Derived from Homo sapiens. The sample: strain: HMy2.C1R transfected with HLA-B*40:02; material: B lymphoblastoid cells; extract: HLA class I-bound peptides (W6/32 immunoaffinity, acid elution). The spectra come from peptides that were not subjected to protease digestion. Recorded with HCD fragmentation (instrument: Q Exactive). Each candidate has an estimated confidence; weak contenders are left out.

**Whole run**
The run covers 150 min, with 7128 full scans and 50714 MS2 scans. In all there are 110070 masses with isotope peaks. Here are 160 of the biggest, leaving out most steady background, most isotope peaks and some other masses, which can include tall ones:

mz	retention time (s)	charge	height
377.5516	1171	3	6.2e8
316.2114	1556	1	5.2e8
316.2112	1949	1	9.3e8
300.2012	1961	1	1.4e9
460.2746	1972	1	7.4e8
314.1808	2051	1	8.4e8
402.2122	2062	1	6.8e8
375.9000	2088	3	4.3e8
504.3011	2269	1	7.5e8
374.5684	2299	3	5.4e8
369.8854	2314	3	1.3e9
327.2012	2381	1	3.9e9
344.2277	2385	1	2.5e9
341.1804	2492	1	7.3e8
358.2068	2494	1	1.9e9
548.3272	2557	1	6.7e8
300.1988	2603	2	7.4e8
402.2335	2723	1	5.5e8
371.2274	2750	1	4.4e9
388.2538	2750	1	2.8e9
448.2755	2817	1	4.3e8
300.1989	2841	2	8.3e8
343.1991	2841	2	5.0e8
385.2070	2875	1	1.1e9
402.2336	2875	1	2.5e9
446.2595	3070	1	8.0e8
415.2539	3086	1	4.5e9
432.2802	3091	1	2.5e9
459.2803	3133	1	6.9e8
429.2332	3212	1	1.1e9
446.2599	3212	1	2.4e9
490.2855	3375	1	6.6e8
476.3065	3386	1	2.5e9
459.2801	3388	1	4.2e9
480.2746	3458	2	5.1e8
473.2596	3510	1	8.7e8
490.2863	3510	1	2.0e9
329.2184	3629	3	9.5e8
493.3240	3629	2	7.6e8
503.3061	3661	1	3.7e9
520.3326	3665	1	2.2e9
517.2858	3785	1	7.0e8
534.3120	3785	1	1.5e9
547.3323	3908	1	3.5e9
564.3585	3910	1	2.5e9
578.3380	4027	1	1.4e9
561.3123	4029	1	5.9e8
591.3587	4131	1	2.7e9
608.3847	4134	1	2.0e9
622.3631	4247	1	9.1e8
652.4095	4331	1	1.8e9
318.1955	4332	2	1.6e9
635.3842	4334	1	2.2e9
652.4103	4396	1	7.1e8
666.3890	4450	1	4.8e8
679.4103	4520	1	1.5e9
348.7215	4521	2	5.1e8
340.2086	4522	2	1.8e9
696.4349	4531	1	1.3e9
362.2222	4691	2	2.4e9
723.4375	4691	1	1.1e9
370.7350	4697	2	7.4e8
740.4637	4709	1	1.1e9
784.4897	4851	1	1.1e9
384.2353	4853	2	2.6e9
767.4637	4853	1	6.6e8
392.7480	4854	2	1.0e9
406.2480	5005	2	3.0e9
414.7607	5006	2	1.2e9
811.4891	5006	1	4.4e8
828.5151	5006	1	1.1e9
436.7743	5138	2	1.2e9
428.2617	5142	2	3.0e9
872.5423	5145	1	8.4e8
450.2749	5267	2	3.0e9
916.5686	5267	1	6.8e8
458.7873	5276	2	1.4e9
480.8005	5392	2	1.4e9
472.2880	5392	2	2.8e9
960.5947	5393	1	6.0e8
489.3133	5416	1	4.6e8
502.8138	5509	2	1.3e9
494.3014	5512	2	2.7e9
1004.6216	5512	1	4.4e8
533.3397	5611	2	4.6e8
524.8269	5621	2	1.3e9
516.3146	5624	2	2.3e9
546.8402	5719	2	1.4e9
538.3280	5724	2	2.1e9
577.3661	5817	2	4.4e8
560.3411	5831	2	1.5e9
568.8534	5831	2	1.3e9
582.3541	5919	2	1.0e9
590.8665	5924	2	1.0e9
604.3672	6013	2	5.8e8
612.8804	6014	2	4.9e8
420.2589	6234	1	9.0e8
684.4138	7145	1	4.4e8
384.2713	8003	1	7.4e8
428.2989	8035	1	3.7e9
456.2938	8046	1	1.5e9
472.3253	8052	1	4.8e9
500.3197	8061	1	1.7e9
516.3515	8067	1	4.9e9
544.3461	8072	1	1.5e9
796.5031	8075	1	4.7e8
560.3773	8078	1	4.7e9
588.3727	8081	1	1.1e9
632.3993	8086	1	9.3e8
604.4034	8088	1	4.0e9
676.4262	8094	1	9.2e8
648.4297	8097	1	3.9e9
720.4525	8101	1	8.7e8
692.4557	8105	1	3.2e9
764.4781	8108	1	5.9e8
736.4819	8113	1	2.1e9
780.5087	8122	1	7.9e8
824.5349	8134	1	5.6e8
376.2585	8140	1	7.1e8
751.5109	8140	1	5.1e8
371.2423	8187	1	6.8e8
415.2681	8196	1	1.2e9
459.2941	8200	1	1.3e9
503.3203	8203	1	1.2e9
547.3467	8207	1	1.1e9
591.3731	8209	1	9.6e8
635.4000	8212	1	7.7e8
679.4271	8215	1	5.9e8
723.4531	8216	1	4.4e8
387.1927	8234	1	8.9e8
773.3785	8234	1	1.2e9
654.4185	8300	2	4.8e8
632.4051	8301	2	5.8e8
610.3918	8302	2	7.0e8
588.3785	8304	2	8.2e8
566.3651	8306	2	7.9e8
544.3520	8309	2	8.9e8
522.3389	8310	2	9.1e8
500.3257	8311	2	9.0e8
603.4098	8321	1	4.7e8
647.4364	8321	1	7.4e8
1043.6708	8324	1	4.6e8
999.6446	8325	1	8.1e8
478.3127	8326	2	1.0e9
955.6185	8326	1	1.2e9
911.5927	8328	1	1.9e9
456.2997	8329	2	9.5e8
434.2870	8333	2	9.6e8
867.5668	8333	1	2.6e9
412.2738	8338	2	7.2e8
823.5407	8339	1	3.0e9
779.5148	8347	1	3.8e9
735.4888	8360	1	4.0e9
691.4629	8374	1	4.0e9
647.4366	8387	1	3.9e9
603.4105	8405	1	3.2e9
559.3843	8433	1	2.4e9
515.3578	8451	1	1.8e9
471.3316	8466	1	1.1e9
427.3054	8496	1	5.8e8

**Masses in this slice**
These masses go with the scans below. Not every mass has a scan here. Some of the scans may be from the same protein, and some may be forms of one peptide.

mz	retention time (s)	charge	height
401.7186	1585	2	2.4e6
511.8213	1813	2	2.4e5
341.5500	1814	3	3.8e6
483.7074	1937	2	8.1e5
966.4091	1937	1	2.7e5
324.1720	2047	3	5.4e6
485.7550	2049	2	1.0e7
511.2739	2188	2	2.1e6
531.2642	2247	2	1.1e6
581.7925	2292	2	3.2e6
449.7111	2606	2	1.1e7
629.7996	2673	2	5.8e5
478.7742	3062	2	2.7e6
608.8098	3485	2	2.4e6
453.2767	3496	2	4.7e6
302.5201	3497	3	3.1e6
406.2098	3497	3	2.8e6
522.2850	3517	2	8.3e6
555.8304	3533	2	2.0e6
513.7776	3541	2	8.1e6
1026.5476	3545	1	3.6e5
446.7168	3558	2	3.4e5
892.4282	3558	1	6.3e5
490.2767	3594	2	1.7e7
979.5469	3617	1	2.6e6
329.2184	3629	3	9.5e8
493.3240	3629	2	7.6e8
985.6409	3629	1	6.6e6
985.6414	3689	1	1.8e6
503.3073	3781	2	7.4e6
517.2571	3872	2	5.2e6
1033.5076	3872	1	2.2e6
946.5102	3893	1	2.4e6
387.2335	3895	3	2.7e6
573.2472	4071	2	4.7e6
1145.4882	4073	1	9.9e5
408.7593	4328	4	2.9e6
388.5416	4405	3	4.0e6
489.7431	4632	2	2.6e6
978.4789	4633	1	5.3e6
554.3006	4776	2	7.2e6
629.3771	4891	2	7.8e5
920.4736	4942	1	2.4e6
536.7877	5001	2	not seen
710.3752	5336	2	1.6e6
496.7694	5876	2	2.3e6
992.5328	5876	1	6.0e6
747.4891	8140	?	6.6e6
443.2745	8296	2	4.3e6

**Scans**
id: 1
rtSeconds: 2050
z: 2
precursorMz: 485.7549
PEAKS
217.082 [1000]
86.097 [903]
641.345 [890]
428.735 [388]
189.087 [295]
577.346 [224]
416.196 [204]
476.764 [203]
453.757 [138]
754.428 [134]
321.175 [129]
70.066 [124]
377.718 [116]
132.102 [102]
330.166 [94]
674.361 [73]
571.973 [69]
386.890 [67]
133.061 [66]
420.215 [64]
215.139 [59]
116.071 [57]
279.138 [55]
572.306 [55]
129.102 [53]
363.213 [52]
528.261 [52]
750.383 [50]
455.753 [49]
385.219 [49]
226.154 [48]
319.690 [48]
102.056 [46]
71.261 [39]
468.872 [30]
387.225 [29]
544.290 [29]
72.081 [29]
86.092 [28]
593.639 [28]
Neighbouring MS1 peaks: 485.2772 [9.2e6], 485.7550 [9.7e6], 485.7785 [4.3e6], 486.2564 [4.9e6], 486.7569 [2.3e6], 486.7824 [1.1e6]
Candidate sequences:
  SEIPKHM[Oxidation]L 0.99
Peak labels: b2 at 217.082 | imm L/I at 86.097 | y5 at 641.345 | a2 at 189.087 | y5-CH4SO at 577.346 | y3 at 416.196 | precursor-CH4SO++ at 453.757 | y6 at 754.428 | y5++ at 321.175 | imm P at 70.066 | y6++ at 377.718 | y1 at 132.102 | b3 at 330.166 | b6-H2O at 674.361 | y2-CH4SO at 215.139 | y2 at 279.138 | int(PKH) at 363.213 | int(PK) at 226.154 | imm E at 102.056 | y4 at 544.290

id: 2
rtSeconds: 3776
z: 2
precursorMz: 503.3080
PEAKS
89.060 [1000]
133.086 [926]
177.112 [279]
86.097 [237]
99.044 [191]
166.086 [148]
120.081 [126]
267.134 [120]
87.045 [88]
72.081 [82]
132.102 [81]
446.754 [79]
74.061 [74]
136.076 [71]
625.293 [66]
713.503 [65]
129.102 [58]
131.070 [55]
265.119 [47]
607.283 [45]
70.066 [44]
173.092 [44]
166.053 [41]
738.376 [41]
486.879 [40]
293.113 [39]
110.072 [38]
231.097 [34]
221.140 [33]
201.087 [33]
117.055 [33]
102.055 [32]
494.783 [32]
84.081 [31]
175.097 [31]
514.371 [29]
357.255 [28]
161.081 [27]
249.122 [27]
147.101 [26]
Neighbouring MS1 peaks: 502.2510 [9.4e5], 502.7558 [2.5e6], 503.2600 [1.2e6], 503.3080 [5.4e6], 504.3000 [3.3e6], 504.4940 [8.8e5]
Candidate sequences:
  YEAKLRLL 0.80
Peak labels: imm L/I at 86.097 | y1 at 132.102 | imm Y at 136.076 | y6 at 713.503 | a2 at 265.119 | b2 at 293.113 | imm E at 102.055 | imm K-NH3 at 84.081 | y4 at 514.371 | y6++ at 357.255

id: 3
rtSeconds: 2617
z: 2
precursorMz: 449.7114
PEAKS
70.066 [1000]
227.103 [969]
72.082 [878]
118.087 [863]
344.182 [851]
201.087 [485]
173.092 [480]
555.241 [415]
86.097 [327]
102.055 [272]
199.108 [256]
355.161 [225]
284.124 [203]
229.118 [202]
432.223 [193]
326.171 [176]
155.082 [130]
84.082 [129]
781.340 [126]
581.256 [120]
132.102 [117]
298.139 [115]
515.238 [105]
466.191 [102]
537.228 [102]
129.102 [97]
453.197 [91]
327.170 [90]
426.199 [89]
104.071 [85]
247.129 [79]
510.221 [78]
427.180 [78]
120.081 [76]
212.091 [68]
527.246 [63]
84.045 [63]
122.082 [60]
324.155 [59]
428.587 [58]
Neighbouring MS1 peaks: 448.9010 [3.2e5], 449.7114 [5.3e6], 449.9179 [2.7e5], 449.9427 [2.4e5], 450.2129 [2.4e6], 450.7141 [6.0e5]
Candidate sequences:
  PQEEAPEV 0.60
  QEPEAPEV 0.10
Peak labels (top candidate): imm P at 70.066 | int(PE) at 227.103 | imm V at 72.082 | y1 at 118.087 | y3 at 344.182 | int(EA) at 201.087 | int(EA-CO) at 173.092 | b5 at 555.241 | imm E at 102.055 | int(PE-CO) at 199.108 | b3 at 355.161 | y2-H2O at 229.118 | y3-H2O at 326.171 | b7 at 781.340 | int(EAP) at 298.139 | b4-H2O at 466.191 | b5-H2O at 537.228 | a3 at 327.170 | y2 at 247.129 | int(EEAP) at 427.180 | a5 at 527.246 | imm E-H2O at 84.045

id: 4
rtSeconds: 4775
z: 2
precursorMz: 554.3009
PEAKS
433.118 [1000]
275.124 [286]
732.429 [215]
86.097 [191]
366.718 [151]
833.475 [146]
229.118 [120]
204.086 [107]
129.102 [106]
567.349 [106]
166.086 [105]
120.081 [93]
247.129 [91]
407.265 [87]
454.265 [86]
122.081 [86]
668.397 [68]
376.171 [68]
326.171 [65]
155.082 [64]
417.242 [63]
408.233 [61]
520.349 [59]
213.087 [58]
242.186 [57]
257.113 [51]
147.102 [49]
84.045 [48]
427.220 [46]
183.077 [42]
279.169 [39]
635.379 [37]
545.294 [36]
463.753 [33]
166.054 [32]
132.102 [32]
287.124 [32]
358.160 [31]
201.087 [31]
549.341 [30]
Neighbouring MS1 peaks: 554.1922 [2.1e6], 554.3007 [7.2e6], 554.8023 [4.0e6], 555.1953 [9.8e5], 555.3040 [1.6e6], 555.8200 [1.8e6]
Candidate sequences: none found

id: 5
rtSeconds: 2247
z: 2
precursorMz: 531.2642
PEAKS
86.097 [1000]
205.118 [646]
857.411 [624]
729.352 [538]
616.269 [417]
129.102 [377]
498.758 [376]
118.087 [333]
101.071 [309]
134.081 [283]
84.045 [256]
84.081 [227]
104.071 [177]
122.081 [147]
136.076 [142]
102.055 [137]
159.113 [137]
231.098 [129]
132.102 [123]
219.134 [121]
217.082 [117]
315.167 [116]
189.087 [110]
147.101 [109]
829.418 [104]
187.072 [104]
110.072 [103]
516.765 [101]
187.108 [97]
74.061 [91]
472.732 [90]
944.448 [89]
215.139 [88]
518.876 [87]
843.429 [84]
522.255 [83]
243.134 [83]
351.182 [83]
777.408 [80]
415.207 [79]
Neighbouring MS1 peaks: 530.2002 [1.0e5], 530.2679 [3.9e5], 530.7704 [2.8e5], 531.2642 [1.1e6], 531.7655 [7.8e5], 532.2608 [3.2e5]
Candidate sequences:
  NERSEIQSV 0.99
Peak labels: imm L/I at 86.097 | y2 at 205.118 | b7 at 857.411 | b6 at 729.352 | b5 at 616.269 | y1 at 118.087 | imm Q at 101.071 | imm E-H2O at 84.045 | imm E at 102.055 | int(SE) at 217.082 | y3-H2O at 315.167 | int(SE-CO) at 189.087 | a7 at 829.418 | y2-H2O at 187.108 | b8 at 944.448 | int(EI-CO) at 215.139 | precursor-H2O++ at 522.255 | int(EI) at 243.134

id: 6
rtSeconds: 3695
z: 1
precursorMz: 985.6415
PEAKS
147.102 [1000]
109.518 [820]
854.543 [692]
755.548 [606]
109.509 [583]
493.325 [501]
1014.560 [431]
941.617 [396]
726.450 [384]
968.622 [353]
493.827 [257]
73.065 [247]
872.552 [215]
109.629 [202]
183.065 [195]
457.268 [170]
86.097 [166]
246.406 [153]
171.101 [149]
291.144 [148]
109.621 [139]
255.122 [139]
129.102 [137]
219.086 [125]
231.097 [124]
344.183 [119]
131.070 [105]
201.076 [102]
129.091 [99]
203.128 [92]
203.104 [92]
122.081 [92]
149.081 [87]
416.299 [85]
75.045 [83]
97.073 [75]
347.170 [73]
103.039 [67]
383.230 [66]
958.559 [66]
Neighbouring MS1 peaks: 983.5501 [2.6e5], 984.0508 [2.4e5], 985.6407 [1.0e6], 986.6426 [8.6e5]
Candidate sequences:
  TELLIRKL 0.99
Peak labels: b7 at 854.543 | y6 at 755.548 | b6 at 726.450 | precursor-NH3 at 968.622 | b4 at 457.268 | imm L/I at 86.097 | b2 at 231.097 | b3 at 344.183 | a2 at 203.104 | y3 at 416.299

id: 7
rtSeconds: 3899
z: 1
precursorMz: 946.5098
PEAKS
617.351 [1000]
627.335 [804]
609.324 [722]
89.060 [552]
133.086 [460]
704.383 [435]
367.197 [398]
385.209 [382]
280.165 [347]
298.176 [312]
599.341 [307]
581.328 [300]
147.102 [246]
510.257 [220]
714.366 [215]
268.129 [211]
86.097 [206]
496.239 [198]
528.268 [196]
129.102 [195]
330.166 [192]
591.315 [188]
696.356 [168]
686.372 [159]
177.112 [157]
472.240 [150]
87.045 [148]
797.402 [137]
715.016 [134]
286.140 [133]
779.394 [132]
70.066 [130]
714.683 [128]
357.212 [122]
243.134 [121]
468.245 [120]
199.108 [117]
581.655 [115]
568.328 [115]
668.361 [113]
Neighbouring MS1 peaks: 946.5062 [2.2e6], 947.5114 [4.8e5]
Candidate sequences:
  LESPTVSTL 0.99
Peak labels: y6 at 617.351 | b6 at 627.335 | b6-H2O at 609.324 | y7 at 704.383 | int(SPTV) at 385.209 | int(PTV-H2O) at 280.165 | int(PTV) at 298.176 | y6-H2O at 599.341 | b5-H2O at 510.257 | b7 at 714.366 | int(SPT-H2O) at 268.129 | imm L/I at 86.097 | b5 at 528.268 | b3 at 330.166 | b7-H2O at 696.356 | y7-H2O at 686.372 | b8-H2O at 797.402 | int(SPT) at 286.140 | imm P at 70.066 | b2 at 243.134 | int(PT) at 199.108

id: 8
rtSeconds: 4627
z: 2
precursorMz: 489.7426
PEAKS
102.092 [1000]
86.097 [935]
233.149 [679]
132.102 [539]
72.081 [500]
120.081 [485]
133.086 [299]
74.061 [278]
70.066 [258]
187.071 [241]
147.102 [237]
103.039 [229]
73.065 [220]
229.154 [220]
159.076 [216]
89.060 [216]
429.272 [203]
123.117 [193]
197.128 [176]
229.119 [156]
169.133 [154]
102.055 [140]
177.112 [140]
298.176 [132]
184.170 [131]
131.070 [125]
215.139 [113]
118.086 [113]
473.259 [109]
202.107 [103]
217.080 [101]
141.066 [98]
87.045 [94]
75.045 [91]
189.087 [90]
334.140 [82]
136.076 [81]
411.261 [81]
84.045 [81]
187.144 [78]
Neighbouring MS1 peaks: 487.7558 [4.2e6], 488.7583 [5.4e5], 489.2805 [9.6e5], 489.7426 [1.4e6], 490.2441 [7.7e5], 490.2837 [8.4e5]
Candidate sequences:
  GEFSEPVTL 0.99
Peak labels: imm L/I at 86.097 | y2 at 233.149 | y1 at 132.102 | imm V at 72.081 | imm F at 120.081 | imm T at 74.061 | imm P at 70.066 | b2 at 187.071 | a2 at 159.076 | y4 at 429.272 | int(PV) at 197.128 | int(PV-CO) at 169.133 | imm E at 102.055 | int(PVT) at 298.176 | y2-H2O at 215.139 | int(SE) at 217.080 | int(SE-CO) at 189.087 | b3 at 334.140 | y4-H2O at 411.261 | imm E-H2O at 84.045

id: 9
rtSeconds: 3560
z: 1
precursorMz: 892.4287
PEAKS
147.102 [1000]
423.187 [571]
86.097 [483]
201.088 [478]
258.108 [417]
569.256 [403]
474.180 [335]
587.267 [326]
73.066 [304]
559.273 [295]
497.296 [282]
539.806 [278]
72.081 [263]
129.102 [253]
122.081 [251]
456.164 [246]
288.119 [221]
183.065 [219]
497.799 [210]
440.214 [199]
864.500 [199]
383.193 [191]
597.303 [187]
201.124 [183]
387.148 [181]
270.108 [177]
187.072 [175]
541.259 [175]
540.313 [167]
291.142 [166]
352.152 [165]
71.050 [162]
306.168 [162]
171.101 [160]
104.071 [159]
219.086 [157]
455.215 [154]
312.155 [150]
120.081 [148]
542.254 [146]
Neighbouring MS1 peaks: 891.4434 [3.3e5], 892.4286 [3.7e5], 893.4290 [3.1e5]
Candidate sequences:
  GEAESISSL 0.99
Peak labels: imm L/I at 86.097 | b3 at 258.108 | b6-H2O at 569.256 | b5 at 474.180 | b6 at 587.267 | a6 at 559.273 | b5-H2O at 456.164 | int(AES) at 288.119 | y2-H2O at 201.124 | b4 at 387.148 | int(AES-H2O) at 270.108 | b2 at 187.072 | y3 at 306.168

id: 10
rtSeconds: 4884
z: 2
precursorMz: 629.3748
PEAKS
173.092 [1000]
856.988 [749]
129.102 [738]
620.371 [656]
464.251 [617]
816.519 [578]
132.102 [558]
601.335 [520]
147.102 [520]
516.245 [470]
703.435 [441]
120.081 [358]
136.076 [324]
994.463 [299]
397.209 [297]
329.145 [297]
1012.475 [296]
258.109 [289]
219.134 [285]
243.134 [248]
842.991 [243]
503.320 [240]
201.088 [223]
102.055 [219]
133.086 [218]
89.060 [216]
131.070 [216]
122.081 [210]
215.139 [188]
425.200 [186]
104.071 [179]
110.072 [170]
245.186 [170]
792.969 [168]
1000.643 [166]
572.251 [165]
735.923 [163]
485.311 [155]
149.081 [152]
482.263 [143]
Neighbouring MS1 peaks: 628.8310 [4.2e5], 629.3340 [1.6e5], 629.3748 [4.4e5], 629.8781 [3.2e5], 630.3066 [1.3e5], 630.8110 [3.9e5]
Candidate sequences:
  QEAIITVKGVSL 0.99
Peak labels: precursor-H2O++ at 620.371 | y8 at 816.519 | y1 at 132.102 | y7 at 703.435 | b3 at 329.145 | b2 at 258.109 | y2 at 219.134 | y5 at 503.320 | imm E at 102.055 | b4-NH3 at 425.200 | y10 at 1000.643 | y5-H2O at 485.311

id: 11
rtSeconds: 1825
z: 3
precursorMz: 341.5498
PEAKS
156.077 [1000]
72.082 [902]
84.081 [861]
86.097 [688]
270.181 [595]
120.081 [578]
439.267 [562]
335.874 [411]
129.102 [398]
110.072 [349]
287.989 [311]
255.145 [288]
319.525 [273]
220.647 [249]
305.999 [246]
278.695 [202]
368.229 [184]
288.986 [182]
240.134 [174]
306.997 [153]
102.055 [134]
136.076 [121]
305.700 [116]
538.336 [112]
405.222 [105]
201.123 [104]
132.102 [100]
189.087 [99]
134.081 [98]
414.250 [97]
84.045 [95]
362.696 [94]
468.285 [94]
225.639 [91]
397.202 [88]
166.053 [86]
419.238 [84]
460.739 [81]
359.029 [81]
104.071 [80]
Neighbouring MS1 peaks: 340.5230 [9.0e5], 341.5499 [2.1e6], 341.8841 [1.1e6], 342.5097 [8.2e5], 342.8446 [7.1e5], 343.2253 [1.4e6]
Candidate sequences:
  KEKVVALVH 0.99
Peak labels: y1 at 156.077 | imm V at 72.082 | imm K-NH3 at 84.081 | imm L/I at 86.097 | int(VVA) at 270.181 | y4 at 439.267 | precursor-NH3+++ at 335.874 | imm H at 110.072 | y2 at 255.145 | y3 at 368.229 | b2-H2O at 240.134 | imm E at 102.055 | y5 at 538.336 | imm E-H2O at 84.045 | b4-NH3 at 468.285

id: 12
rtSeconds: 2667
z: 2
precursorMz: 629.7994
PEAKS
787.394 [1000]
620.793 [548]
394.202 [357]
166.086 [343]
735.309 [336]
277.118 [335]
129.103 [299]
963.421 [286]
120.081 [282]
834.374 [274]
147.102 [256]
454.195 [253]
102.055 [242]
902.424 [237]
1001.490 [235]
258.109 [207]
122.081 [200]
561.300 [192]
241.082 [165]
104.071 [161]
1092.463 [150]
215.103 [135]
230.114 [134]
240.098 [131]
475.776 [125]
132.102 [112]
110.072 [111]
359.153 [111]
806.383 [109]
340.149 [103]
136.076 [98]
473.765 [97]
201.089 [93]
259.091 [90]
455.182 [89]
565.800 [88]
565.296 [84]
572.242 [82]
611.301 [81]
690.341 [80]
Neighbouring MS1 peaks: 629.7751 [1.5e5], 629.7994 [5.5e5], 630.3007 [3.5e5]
Candidate sequences:
  QEVDPEGDRTI 0.99
Peak labels: y7 at 787.394 | precursor-H2O++ at 620.793 | y7++ at 394.202 | b4-H2O at 454.195 | imm E at 102.055 | y8 at 902.424 | y9 at 1001.490 | b2 at 258.109 | y5 at 561.300 | b2-NH3 at 241.082 | int(VD) at 215.103 | a2 at 230.114 | b2-H2O at 240.098 | y1 at 132.102 | b3-NH3 at 340.149 | b4-NH3 at 455.182 | y6 at 690.341

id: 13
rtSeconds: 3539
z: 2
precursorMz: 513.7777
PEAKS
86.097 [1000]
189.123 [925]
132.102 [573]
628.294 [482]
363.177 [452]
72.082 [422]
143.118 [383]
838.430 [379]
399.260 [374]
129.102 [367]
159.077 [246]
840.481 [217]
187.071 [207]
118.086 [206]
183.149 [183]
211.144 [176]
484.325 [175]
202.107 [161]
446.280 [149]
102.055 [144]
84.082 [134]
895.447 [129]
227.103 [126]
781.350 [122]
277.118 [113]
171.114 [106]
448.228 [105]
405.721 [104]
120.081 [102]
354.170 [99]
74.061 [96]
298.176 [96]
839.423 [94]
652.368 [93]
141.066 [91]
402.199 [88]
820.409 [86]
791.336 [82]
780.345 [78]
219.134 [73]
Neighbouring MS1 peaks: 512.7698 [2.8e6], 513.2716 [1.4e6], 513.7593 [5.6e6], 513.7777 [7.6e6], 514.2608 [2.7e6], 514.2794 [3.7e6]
Candidate sequences:
  GEKSPEPLGL 0.99
Peak labels: imm L/I at 86.097 | y2 at 189.123 | y1 at 132.102 | b6 at 628.294 | b7++ at 363.177 | b8 at 838.430 | y4 at 399.260 | a2 at 159.077 | y8 at 840.481 | b2 at 187.071 | int(PL-CO) at 183.149 | int(PL) at 211.144 | imm E at 102.055 | imm K-NH3 at 84.082 | b9 at 895.447 | int(PE) at 227.103 | y2-H2O at 171.114 | b9++ at 448.228 | b7-H2O++ at 354.170 | b4 at 402.199

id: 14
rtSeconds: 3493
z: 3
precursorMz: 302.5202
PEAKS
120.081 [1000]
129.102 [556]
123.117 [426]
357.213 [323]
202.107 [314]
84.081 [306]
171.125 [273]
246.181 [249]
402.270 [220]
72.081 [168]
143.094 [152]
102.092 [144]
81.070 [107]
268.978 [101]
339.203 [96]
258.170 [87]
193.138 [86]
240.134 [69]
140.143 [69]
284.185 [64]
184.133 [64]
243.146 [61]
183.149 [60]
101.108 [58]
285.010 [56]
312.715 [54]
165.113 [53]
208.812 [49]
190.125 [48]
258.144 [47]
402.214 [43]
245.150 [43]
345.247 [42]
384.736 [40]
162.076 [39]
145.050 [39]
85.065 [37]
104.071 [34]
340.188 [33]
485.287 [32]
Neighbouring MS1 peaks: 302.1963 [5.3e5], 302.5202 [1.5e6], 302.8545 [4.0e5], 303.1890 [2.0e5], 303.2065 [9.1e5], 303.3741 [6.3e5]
Candidate sequences:
  KEVFGVKV 0.99
Peak labels: imm F at 120.081 | b3 at 357.213 | imm K-NH3 at 84.081 | y2 at 246.181 | y4 at 402.270 | imm V at 72.081 | b3-H2O at 339.203 | b2-H2O at 240.134 | a1 at 101.108 | b2 at 258.144 | y3 at 345.247 | b3-NH3 at 340.188

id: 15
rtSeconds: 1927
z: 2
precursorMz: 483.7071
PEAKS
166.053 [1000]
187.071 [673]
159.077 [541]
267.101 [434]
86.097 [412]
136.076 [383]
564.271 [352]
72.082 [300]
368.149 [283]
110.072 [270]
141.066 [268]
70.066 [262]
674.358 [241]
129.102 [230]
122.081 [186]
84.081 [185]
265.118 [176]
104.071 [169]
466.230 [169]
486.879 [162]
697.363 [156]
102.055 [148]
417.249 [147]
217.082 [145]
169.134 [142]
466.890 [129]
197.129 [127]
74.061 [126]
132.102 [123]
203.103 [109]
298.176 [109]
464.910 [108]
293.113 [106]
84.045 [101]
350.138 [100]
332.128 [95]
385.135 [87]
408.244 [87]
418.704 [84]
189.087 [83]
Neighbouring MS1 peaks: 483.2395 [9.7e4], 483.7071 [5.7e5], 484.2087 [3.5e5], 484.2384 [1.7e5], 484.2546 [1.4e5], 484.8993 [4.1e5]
Candidate sequences:
  GETDPVTTM[Oxidation] 0.99
Peak labels: y1 at 166.053 | b2 at 187.071 | a2 at 159.077 | y2 at 267.101 | y5 at 564.271 | imm V at 72.082 | y3 at 368.149 | imm P at 70.066 | imm E at 102.055 | int(TD) at 217.082 | int(PV-CO) at 169.134 | int(PV) at 197.129 | imm T at 74.061 | y2-CH4SO at 203.103 | int(PVT) at 298.176 | imm E-H2O at 84.045 | y3-H2O at 350.138 | b4-H2O at 385.135 | int(TD-CO) at 189.087

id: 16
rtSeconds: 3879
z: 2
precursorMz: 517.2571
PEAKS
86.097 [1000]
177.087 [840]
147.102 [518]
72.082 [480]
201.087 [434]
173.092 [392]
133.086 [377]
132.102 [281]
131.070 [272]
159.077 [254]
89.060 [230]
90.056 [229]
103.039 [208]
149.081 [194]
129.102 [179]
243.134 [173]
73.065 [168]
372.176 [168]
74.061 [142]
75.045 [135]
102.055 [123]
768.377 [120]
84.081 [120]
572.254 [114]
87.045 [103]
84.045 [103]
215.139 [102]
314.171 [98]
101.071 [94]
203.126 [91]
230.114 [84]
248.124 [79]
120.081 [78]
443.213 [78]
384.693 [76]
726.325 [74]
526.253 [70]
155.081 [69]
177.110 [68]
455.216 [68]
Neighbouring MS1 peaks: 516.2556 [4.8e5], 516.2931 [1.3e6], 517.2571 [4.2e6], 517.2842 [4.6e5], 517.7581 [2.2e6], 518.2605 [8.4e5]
Candidate sequences:
  AEIEELTASA 0.99
Peak labels: imm L/I at 86.097 | y2 at 177.087 | b2 at 201.087 | a2 at 173.092 | y2-H2O at 159.077 | y1 at 90.056 | int(EI) at 243.134 | int(EIE) at 372.176 | imm T at 74.061 | imm E at 102.055 | b7-H2O at 768.377 | b5 at 572.254 | imm E-H2O at 84.045 | int(LT) at 215.139 | b3 at 314.171 | y3-H2O at 230.114 | y3 at 248.124 | b4 at 443.213

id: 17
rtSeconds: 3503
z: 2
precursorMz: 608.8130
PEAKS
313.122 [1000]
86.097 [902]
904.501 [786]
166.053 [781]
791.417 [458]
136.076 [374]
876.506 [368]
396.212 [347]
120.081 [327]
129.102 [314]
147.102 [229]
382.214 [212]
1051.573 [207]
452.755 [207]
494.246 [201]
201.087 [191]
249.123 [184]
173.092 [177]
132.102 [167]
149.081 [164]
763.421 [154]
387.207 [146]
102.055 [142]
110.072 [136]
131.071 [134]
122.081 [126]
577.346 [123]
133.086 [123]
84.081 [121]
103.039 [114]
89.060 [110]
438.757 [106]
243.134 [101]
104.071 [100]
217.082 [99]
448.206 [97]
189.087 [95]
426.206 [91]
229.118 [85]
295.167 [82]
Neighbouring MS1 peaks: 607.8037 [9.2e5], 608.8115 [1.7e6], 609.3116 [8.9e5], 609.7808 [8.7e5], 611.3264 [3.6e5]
Candidate sequences:
  REHAPSIIFM[Oxidation] 0.90
Peak labels: y2 at 313.122 | imm L/I at 86.097 | b8 at 904.501 | y1 at 166.053 | b7 at 791.417 | a8 at 876.506 | b7++ at 396.212 | imm F at 120.081 | b9 at 1051.573 | b8++ at 452.755 | b4 at 494.246 | y2-CH4SO at 249.123 | a7 at 763.421 | b7-H2O++ at 387.207 | imm E at 102.055 | imm H at 110.072 | y3 at 426.206

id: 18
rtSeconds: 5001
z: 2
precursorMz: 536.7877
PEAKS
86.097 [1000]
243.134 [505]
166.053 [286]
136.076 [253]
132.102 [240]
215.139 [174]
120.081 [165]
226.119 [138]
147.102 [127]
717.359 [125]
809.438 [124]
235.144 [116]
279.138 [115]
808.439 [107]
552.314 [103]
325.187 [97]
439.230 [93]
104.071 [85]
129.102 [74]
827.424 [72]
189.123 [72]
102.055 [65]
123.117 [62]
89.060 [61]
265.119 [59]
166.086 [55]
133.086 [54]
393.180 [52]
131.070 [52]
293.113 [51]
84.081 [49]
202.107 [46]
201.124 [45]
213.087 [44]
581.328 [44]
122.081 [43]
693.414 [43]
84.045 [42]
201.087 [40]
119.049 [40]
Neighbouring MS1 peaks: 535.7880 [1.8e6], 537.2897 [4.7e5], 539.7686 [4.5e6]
Candidate sequences:
  LEIPQVNIM[Oxidation] 0.99
Peak labels: imm L/I at 86.097 | b2 at 243.134 | y1 at 166.053 | a2 at 215.139 | int(PQ) at 226.119 | y6 at 717.359 | y2 at 279.138 | int(PQVNI) at 552.314 | int(PQV) at 325.187 | int(PQVN) at 439.230 | imm E at 102.055 | y3 at 393.180 | b5 at 581.328 | imm E-H2O at 84.045

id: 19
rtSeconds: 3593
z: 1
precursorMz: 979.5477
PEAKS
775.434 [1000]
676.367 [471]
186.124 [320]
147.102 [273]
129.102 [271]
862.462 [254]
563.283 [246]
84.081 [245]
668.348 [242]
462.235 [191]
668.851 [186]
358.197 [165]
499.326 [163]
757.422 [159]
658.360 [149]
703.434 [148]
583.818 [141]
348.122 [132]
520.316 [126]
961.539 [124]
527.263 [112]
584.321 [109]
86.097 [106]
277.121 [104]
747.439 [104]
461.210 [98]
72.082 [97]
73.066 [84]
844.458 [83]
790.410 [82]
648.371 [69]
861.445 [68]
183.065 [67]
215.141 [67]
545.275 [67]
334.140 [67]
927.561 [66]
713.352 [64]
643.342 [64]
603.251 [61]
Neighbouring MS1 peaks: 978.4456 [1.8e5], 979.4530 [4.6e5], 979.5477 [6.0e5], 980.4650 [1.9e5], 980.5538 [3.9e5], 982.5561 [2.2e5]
Candidate sequences:
  FEGKTLVSV 0.99
Peak labels: b7 at 775.434 | b6 at 676.367 | int(GK) at 186.124 | b8 at 862.462 | b5 at 563.283 | imm K-NH3 at 84.081 | b4 at 462.235 | b7-H2O at 757.422 | b6-H2O at 658.360 | y7 at 703.434 | precursor-H2O at 961.539 | imm L/I at 86.097 | b2 at 277.121 | a7 at 747.439 | imm V at 72.082 | b8-H2O at 844.458 | a6 at 648.371 | int(TL) at 215.141 | b5-H2O at 545.275 | b3 at 334.140

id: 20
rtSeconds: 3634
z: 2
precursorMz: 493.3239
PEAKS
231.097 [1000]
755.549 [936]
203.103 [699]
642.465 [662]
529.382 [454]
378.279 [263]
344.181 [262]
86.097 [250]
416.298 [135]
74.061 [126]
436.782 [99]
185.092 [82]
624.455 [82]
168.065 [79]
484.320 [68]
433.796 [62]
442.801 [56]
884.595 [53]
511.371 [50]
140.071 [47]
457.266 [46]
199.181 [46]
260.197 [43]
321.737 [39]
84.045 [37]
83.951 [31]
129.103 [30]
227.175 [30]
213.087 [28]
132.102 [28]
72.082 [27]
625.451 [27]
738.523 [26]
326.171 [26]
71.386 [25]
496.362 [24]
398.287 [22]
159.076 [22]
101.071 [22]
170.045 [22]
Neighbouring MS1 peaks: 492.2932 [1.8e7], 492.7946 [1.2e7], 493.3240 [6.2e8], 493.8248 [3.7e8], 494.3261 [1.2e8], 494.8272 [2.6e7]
The same neutral mass as scan 6, at another charge. The peaks in common include that scan's b2, b3, b4, y3 and y6.
Candidate sequences:
  TELLIRKL 0.99
Peak labels: b2 at 231.097 | y6 at 755.549 | a2 at 203.103 | y5 at 642.465 | y4 at 529.382 | y6++ at 378.279 | b3 at 344.181 | imm L/I at 86.097 | y3 at 416.298 | a1 at 74.061 | precursor-H2O++ at 484.320 | y7-H2O++ at 433.796 | y7++ at 442.801 | y7 at 884.595 | y4-H2O at 511.371 | b4 at 457.266 | int(LL-CO) at 199.181 | y2 at 260.197 | y5++ at 321.737 | imm E-H2O at 84.045 | int(LL) at 227.175 | b2-H2O at 213.087 | y1 at 132.102 | y6-NH3 at 738.523 | b3-H2O at 326.171 | int(LLIR) at 496.362 | y3-H2O at 398.287

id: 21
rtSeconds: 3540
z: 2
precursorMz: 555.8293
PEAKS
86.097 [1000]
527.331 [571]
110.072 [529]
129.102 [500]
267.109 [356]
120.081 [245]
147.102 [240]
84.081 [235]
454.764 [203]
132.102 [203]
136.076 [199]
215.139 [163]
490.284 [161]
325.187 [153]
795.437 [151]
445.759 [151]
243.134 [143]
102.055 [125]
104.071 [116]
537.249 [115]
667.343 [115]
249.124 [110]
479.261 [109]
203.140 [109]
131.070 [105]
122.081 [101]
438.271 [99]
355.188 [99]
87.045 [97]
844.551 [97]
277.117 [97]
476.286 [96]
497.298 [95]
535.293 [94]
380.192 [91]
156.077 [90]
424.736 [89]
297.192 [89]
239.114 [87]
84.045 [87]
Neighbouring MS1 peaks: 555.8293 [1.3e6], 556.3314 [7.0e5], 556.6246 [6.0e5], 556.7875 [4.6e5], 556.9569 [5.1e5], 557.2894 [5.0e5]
Candidate sequences:
  HELVTSKIAL 0.99
Peak labels: imm L/I at 86.097 | imm H at 110.072 | b2 at 267.109 | imm K-NH3 at 84.081 | b8++ at 454.764 | y1 at 132.102 | int(EL-CO) at 215.139 | b9++ at 490.284 | b7 at 795.437 | b8-H2O++ at 445.759 | int(EL) at 243.134 | imm E at 102.055 | b6 at 667.343 | b4 at 479.261 | y2 at 203.140 | y8 at 844.551 | b3 at 380.192 | a2 at 239.114 | imm E-H2O at 84.045

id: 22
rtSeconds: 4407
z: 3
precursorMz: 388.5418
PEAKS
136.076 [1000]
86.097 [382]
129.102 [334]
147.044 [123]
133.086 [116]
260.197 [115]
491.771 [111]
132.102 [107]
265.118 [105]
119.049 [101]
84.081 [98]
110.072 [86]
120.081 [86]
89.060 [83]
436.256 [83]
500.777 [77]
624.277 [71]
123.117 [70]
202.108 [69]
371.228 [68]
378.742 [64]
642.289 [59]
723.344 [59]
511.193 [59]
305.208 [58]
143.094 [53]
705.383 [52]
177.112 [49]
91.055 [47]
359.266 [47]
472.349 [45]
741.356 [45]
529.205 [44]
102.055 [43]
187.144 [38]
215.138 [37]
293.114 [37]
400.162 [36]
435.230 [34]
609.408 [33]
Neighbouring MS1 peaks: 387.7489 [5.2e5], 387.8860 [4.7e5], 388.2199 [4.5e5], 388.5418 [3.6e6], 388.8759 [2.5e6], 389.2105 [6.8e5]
Candidate sequences:
  YEDFHIVKL 0.99
Peak labels: imm Y at 136.076 | imm L/I at 86.097 | y2 at 260.197 | y8-H2O++ at 491.771 | y1 at 132.102 | a2 at 265.118 | imm K-NH3 at 84.081 | imm H at 110.072 | imm F at 120.081 | y7++ at 436.256 | y8++ at 500.777 | y6++ at 378.742 | y5++ at 305.208 | y3 at 359.266 | y4 at 472.349 | int(EDFH) at 529.205 | imm E at 102.055 | b2 at 293.114 | int(DFH) at 400.162 | y5 at 609.408

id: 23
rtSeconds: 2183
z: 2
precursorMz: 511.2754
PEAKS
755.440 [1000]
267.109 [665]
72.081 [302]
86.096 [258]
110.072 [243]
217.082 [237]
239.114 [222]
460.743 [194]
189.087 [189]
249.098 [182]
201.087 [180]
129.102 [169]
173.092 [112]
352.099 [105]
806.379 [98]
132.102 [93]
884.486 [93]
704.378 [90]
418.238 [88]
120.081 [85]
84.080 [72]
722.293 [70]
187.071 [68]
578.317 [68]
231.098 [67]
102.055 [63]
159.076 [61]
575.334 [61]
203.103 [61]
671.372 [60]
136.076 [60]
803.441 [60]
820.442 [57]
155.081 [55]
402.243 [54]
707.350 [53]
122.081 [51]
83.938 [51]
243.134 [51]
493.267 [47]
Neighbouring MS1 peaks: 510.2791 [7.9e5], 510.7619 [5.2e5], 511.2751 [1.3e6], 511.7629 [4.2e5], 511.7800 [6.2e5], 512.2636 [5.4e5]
Candidate sequences:
  HEPVSPRSL 0.90
Peak labels: y7 at 755.440 | b2 at 267.109 | imm V at 72.081 | imm L/I at 86.096 | imm H at 110.072 | a2 at 239.114 | b2-H2O at 249.098 | y1 at 132.102 | y8 at 884.486 | imm E at 102.055

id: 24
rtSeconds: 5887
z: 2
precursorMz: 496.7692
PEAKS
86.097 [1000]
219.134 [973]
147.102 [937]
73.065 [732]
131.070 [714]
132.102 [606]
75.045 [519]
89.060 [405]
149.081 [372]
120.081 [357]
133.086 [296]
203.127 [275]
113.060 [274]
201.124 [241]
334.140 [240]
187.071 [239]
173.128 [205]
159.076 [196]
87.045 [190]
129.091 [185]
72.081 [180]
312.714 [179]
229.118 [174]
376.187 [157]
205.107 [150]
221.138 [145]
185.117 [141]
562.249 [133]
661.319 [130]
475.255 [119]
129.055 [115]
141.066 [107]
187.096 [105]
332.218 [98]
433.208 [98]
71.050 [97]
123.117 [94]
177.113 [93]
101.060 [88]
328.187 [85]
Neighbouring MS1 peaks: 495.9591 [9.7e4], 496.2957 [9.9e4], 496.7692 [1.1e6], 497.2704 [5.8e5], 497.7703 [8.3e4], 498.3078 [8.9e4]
Candidate sequences:
  GEFVEVISL 0.99
Peak labels: imm L/I at 86.097 | y2 at 219.134 | y1 at 132.102 | imm F at 120.081 | y2-H2O at 201.124 | b3 at 334.140 | b2 at 187.071 | a2 at 159.076 | imm V at 72.081 | int(EFV) at 376.187 | b5 at 562.249 | b6 at 661.319 | int(FVEV) at 475.255 | y3 at 332.218 | b4 at 433.208 | int(VEV) at 328.187

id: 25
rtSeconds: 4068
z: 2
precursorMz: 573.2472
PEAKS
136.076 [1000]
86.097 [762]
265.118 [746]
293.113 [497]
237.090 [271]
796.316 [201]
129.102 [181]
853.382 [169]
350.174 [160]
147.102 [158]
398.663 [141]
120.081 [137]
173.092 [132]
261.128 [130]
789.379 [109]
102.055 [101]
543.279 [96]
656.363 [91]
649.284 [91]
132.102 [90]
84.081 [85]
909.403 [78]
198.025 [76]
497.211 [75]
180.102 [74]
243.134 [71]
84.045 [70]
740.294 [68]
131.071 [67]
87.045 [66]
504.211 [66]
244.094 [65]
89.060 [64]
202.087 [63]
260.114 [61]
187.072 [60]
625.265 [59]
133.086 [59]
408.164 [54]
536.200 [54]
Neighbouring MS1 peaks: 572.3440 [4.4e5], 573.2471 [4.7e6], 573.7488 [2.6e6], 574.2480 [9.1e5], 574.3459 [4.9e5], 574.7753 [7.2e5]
Candidate sequences:
  YENELM[Oxidation]LMS 0.99
Peak labels: imm Y at 136.076 | imm L/I at 86.097 | a2 at 265.118 | b2 at 293.113 | y2 at 237.090 | b6 at 796.316 | y7 at 853.382 | y3 at 350.174 | int(LM[Oxidation]) at 261.128 | y7-CH4SO at 789.379 | imm E at 102.055 | b5 at 649.284 | b7 at 909.403 | y4 at 497.211 | int(EL) at 243.134 | imm E-H2O at 84.045 | int(NELM[Oxidation]) at 504.211 | int(EN) at 244.094 | b4 at 536.200

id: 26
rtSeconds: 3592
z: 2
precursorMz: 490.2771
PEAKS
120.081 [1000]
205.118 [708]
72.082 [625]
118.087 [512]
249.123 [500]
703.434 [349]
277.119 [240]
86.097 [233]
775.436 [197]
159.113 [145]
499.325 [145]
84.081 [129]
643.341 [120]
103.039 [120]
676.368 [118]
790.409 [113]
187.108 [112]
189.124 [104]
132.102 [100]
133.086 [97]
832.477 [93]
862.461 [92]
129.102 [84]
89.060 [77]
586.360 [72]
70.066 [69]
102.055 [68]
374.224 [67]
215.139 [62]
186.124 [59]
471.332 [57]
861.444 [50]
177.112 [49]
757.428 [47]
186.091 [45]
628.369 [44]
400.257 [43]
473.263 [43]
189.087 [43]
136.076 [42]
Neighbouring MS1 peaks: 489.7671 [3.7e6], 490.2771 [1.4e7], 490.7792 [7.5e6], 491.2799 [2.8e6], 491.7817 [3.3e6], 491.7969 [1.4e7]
Same neutral mass as scan 19, in a different charge state and at about the same time. Recurring here: scan 19's b2, b6, b7, b8 and y7.
Candidate sequences:
  FEGKTLVSV 0.99
Peak labels: imm F at 120.081 | y2 at 205.118 | imm V at 72.082 | y1 at 118.087 | a2 at 249.123 | y7 at 703.434 | b2 at 277.119 | imm L/I at 86.097 | b7 at 775.436 | imm K-NH3 at 84.081 | b6 at 676.368 | y2-H2O at 187.108 | y8 at 832.477 | b8 at 862.461 | imm E at 102.055 | int(TL) at 215.139 | int(GK) at 186.124 | b7-H2O at 757.428 | int(GKTL) at 400.257

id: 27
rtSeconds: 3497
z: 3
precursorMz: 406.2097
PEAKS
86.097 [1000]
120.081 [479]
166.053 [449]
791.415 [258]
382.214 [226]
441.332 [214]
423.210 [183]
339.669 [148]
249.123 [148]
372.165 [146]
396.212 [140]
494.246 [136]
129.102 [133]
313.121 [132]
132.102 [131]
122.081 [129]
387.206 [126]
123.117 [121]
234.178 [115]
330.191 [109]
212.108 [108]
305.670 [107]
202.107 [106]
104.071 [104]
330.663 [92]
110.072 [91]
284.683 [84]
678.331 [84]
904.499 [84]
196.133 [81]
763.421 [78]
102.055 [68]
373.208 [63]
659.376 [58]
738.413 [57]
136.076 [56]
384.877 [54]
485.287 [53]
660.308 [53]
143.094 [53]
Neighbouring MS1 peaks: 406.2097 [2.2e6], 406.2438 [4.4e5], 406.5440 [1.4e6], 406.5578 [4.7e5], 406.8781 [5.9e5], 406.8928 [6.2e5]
Same neutral mass as scan 17, in a different charge state and at about the same time. The peaks in common include scan 17's b4, b7, b7++, b8, y1 and y2.
Candidate sequences:
  REHAPSIIFM[Oxidation] 0.99
Peak labels: imm L/I at 86.097 | imm F at 120.081 | y1 at 166.053 | b7 at 791.415 | b3 at 423.210 | b6++ at 339.669 | y2-CH4SO at 249.123 | b7++ at 396.212 | b4 at 494.246 | y2 at 313.121 | b7-H2O++ at 387.206 | b3++ at 212.108 | b6-H2O++ at 330.663 | imm H at 110.072 | b6 at 678.331 | b8 at 904.499 | a7 at 763.421 | imm E at 102.055 | y6-CH4SO at 659.376 | precursor-CH4SO+++ at 384.877

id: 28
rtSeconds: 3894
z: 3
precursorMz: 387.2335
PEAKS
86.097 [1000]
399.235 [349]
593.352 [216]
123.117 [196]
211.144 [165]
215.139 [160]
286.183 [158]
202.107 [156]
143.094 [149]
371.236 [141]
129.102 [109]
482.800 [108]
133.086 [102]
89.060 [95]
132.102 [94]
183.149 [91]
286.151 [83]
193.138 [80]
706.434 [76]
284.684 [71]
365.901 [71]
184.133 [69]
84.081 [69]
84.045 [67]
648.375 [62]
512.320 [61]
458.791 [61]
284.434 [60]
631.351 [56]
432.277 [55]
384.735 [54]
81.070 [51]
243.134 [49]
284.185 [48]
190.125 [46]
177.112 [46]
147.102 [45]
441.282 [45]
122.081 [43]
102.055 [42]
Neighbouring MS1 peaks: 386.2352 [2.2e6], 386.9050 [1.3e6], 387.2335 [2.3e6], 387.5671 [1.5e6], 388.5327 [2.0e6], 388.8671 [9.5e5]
Candidate sequences:
  REIIQKLM[Oxidation]L 0.99
Peak labels: imm L/I at 86.097 | b3 at 399.235 | y2-CH4SO at 215.139 | a3 at 371.236 | y1 at 132.102 | b2 at 286.151 | precursor-CH4SO+++ at 365.901 | imm K-NH3 at 84.081 | imm E-H2O at 84.045 | y5 at 648.375 | b4 at 512.320 | y5-NH3 at 631.351 | b7-H2O++ at 432.277 | int(EI) at 243.134 | b7++ at 441.282 | imm E at 102.055

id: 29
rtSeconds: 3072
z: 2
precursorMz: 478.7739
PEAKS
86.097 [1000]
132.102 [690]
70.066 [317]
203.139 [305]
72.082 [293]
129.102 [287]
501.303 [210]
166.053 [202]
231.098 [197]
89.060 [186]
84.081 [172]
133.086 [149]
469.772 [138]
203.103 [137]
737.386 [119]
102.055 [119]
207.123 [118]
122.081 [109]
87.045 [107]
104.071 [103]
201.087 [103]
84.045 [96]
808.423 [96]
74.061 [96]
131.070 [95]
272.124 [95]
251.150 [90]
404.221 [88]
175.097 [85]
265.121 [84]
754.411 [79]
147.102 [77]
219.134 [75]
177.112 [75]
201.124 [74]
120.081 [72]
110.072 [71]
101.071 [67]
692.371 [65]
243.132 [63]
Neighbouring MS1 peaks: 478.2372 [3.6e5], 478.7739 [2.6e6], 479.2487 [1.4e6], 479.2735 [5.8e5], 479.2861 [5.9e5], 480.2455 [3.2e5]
Candidate sequences:
  QEKISPAAL 0.50
  TLPQLNSAL 0.15
Peak labels (top candidate): imm L/I at 86.097 | y1 at 132.102 | imm P at 70.066 | y2 at 203.139 | imm K-NH3 at 84.081 | precursor-H2O++ at 469.772 | b7-NH3 at 737.386 | imm E at 102.055 | imm E-H2O at 84.045 | b8-NH3 at 808.423 | b8-H2O++ at 404.221 | b7 at 754.411 | int(IS) at 201.124 | a1 at 101.071

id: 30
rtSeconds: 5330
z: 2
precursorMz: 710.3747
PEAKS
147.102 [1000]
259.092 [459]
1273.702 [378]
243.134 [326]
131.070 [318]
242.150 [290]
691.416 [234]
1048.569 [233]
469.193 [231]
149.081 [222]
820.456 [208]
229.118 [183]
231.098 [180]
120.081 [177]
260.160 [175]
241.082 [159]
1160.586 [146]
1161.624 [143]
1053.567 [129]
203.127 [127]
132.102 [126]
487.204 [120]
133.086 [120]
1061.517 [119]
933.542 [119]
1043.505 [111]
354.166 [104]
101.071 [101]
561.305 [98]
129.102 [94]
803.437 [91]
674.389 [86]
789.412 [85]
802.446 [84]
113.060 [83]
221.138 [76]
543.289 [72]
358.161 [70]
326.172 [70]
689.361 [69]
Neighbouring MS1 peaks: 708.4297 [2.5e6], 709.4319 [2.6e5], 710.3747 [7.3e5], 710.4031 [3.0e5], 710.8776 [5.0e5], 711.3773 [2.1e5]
Candidate sequences:
  EEIDLEGKFVQL 0.99
Peak labels: b2 at 259.092 | y2-NH3 at 243.134 | y2-H2O at 242.150 | y6 at 691.416 | y9 at 1048.569 | b4-H2O at 469.193 | y7 at 820.456 | int(ID) at 229.118 | a2 at 231.098 | imm F at 120.081 | y2 at 260.160 | b2-H2O at 241.082 | b10 at 1160.586 | y1 at 132.102 | b4 at 487.204 | b9 at 1061.517 | y8 at 933.542 | b9-H2O at 1043.505 | b3-H2O at 354.166 | imm Q at 101.071 | y7-NH3 at 803.437 | y6-NH3 at 674.389 | y7-H2O at 802.446 | int(EID) at 358.161

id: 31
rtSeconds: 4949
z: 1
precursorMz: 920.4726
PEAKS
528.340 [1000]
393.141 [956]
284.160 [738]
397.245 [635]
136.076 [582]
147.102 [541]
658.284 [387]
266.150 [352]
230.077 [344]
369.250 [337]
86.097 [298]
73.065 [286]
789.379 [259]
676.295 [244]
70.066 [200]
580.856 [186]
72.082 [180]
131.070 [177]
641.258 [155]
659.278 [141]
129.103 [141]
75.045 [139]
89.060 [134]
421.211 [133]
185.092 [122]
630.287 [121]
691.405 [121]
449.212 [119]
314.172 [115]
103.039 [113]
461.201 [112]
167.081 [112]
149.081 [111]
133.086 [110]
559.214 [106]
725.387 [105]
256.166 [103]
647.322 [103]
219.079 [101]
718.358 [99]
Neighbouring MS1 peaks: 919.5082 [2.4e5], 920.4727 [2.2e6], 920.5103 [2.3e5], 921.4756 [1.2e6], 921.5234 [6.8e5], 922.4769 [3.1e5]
Candidate sequences:
  NDYPSVIL 0.99
Peak labels: y5 at 528.340 | b3 at 393.141 | int(PSV) at 284.160 | int(PSVI) at 397.245 | imm Y at 136.076 | b6-H2O at 658.284 | int(PSV-H2O) at 266.150 | b2 at 230.077 | imm L/I at 86.097 | b7 at 789.379 | b6 at 676.295 | imm P at 70.066 | imm V at 72.082 | int(PS) at 185.092 | y6 at 691.405 | int(PS-H2O) at 167.081 | b5-H2O at 559.214

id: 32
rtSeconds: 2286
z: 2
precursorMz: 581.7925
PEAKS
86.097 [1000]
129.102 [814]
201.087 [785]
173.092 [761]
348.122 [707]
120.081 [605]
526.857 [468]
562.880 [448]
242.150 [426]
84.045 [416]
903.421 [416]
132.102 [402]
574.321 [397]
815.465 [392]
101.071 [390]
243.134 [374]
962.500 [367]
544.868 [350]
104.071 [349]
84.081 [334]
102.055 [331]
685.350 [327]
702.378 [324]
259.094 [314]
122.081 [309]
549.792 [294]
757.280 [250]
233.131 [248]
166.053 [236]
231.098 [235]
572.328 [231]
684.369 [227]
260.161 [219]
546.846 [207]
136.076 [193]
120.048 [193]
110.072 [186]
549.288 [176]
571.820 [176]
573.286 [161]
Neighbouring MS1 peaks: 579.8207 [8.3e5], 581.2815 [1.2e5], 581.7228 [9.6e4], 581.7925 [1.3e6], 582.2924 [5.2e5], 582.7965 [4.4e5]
Candidate sequences:
  AEM[Oxidation]IQKGEQL 0.99
Peak labels: imm L/I at 86.097 | b2 at 201.087 | a2 at 173.092 | b3 at 348.122 | y2-H2O at 242.150 | imm E-H2O at 84.045 | b8 at 903.421 | y1 at 132.102 | y5 at 574.321 | y7 at 815.465 | imm Q at 101.071 | y2-NH3 at 243.134 | y8 at 962.500 | imm K-NH3 at 84.081 | imm E at 102.055 | y6-NH3 at 685.350 | y6 at 702.378 | precursor-CH4SO++ at 549.792 | y6-H2O at 684.369 | y2 at 260.161

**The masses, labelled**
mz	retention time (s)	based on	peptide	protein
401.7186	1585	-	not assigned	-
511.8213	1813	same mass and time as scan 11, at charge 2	KEKVVALVH	IL32
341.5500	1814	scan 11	KEKVVALVH	IL32
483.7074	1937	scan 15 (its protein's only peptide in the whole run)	GETDPVTTM[Oxidation]	HAGH (rests on one peptide)
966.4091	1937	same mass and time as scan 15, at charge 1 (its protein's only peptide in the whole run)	GETDPVTTM[Oxidation]	HAGH (rests on one peptide)
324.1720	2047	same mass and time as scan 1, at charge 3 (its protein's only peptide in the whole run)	SEIPKHM[Oxidation]L	TSNAX (rests on one peptide)
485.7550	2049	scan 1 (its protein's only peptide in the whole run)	SEIPKHM[Oxidation]L	TSNAX (rests on one peptide)
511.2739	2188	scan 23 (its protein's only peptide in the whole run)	HEPVSPRSL	WAC (rests on one peptide)
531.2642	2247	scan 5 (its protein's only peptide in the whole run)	NERSEIQSV	THADA (rests on one peptide)
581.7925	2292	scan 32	AEM[Oxidation]IQKGEQL	SMPD4
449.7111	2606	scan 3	PQEEAPEV (uncertain)	-
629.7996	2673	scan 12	QEVDPEGDRTI	MX1
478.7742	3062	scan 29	QEKISPAAL (uncertain)	PYCR2, if the peptide is right
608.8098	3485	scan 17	REHAPSIIFM[Oxidation]	PSMC5
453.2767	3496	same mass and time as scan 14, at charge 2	KEVFGVKV	TDG
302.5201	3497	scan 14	KEVFGVKV	TDG
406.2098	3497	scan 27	REHAPSIIFM[Oxidation]	PSMC5
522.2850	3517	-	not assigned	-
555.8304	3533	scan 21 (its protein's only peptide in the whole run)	HELVTSKIAL	RABGAP1 (or a close relative) (rests on one peptide)
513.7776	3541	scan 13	GEKSPEPLGL	PPP6R1
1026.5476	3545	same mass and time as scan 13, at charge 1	GEKSPEPLGL	PPP6R1
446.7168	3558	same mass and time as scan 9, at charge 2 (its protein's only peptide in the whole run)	GEAESISSL	NUMB (rests on one peptide)
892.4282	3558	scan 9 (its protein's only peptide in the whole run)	GEAESISSL	NUMB (rests on one peptide)
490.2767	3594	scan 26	FEGKTLVSV	HSP90AA1 (or a close relative)
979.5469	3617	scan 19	FEGKTLVSV	HSP90AA1 (or a close relative)
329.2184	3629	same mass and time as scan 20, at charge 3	TELLIRKL	H3C15 (or a close relative)
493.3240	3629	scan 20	TELLIRKL	H3C15 (or a close relative)
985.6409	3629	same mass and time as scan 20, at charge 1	TELLIRKL	H3C15 (or a close relative)
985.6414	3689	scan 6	TELLIRKL	H3C15 (or a close relative)
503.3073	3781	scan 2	YEAKLRLL (uncertain)	RSL1D1, if the peptide is right
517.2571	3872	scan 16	AEIEELTASA	PRELID3B
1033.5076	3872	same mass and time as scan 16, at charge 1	AEIEELTASA	PRELID3B
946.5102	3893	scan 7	LESPTVSTL	PYCR2
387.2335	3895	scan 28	REIIQKLM[Oxidation]L	PLS3
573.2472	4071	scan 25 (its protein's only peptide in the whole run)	YENELM[Oxidation]LMS	COPZ2 (rests on one peptide)
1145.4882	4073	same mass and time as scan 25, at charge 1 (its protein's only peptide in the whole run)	YENELM[Oxidation]LMS	COPZ2 (rests on one peptide)
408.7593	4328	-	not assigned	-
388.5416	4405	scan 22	YEDFHIVKL	GET3
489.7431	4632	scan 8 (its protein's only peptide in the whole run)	GEFSEPVTL	FSD1 (rests on one peptide)
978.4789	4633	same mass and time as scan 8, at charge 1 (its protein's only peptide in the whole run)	GEFSEPVTL	FSD1 (rests on one peptide)
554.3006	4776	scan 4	not assigned	-
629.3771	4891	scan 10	QEAIITVKGVSL	PRELID3B
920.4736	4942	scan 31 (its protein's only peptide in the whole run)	NDYPSVIL	ETS1 (rests on one peptide)
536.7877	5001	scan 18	LEIPQVNIM[Oxidation]	GPN3
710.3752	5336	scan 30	EEIDLEGKFVQL	LMNB2
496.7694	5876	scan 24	GEFVEVISL	NUDT5
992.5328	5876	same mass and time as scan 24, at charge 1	GEFVEVISL	NUDT5
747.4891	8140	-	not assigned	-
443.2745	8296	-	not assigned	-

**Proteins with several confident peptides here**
- Scans 10 and 16: 2 peptides of PRELI domain containing protein 3B (PRELID3B, Q9Y3B1). These scans cover residues 126-137 and 169-178 of its 194 residues.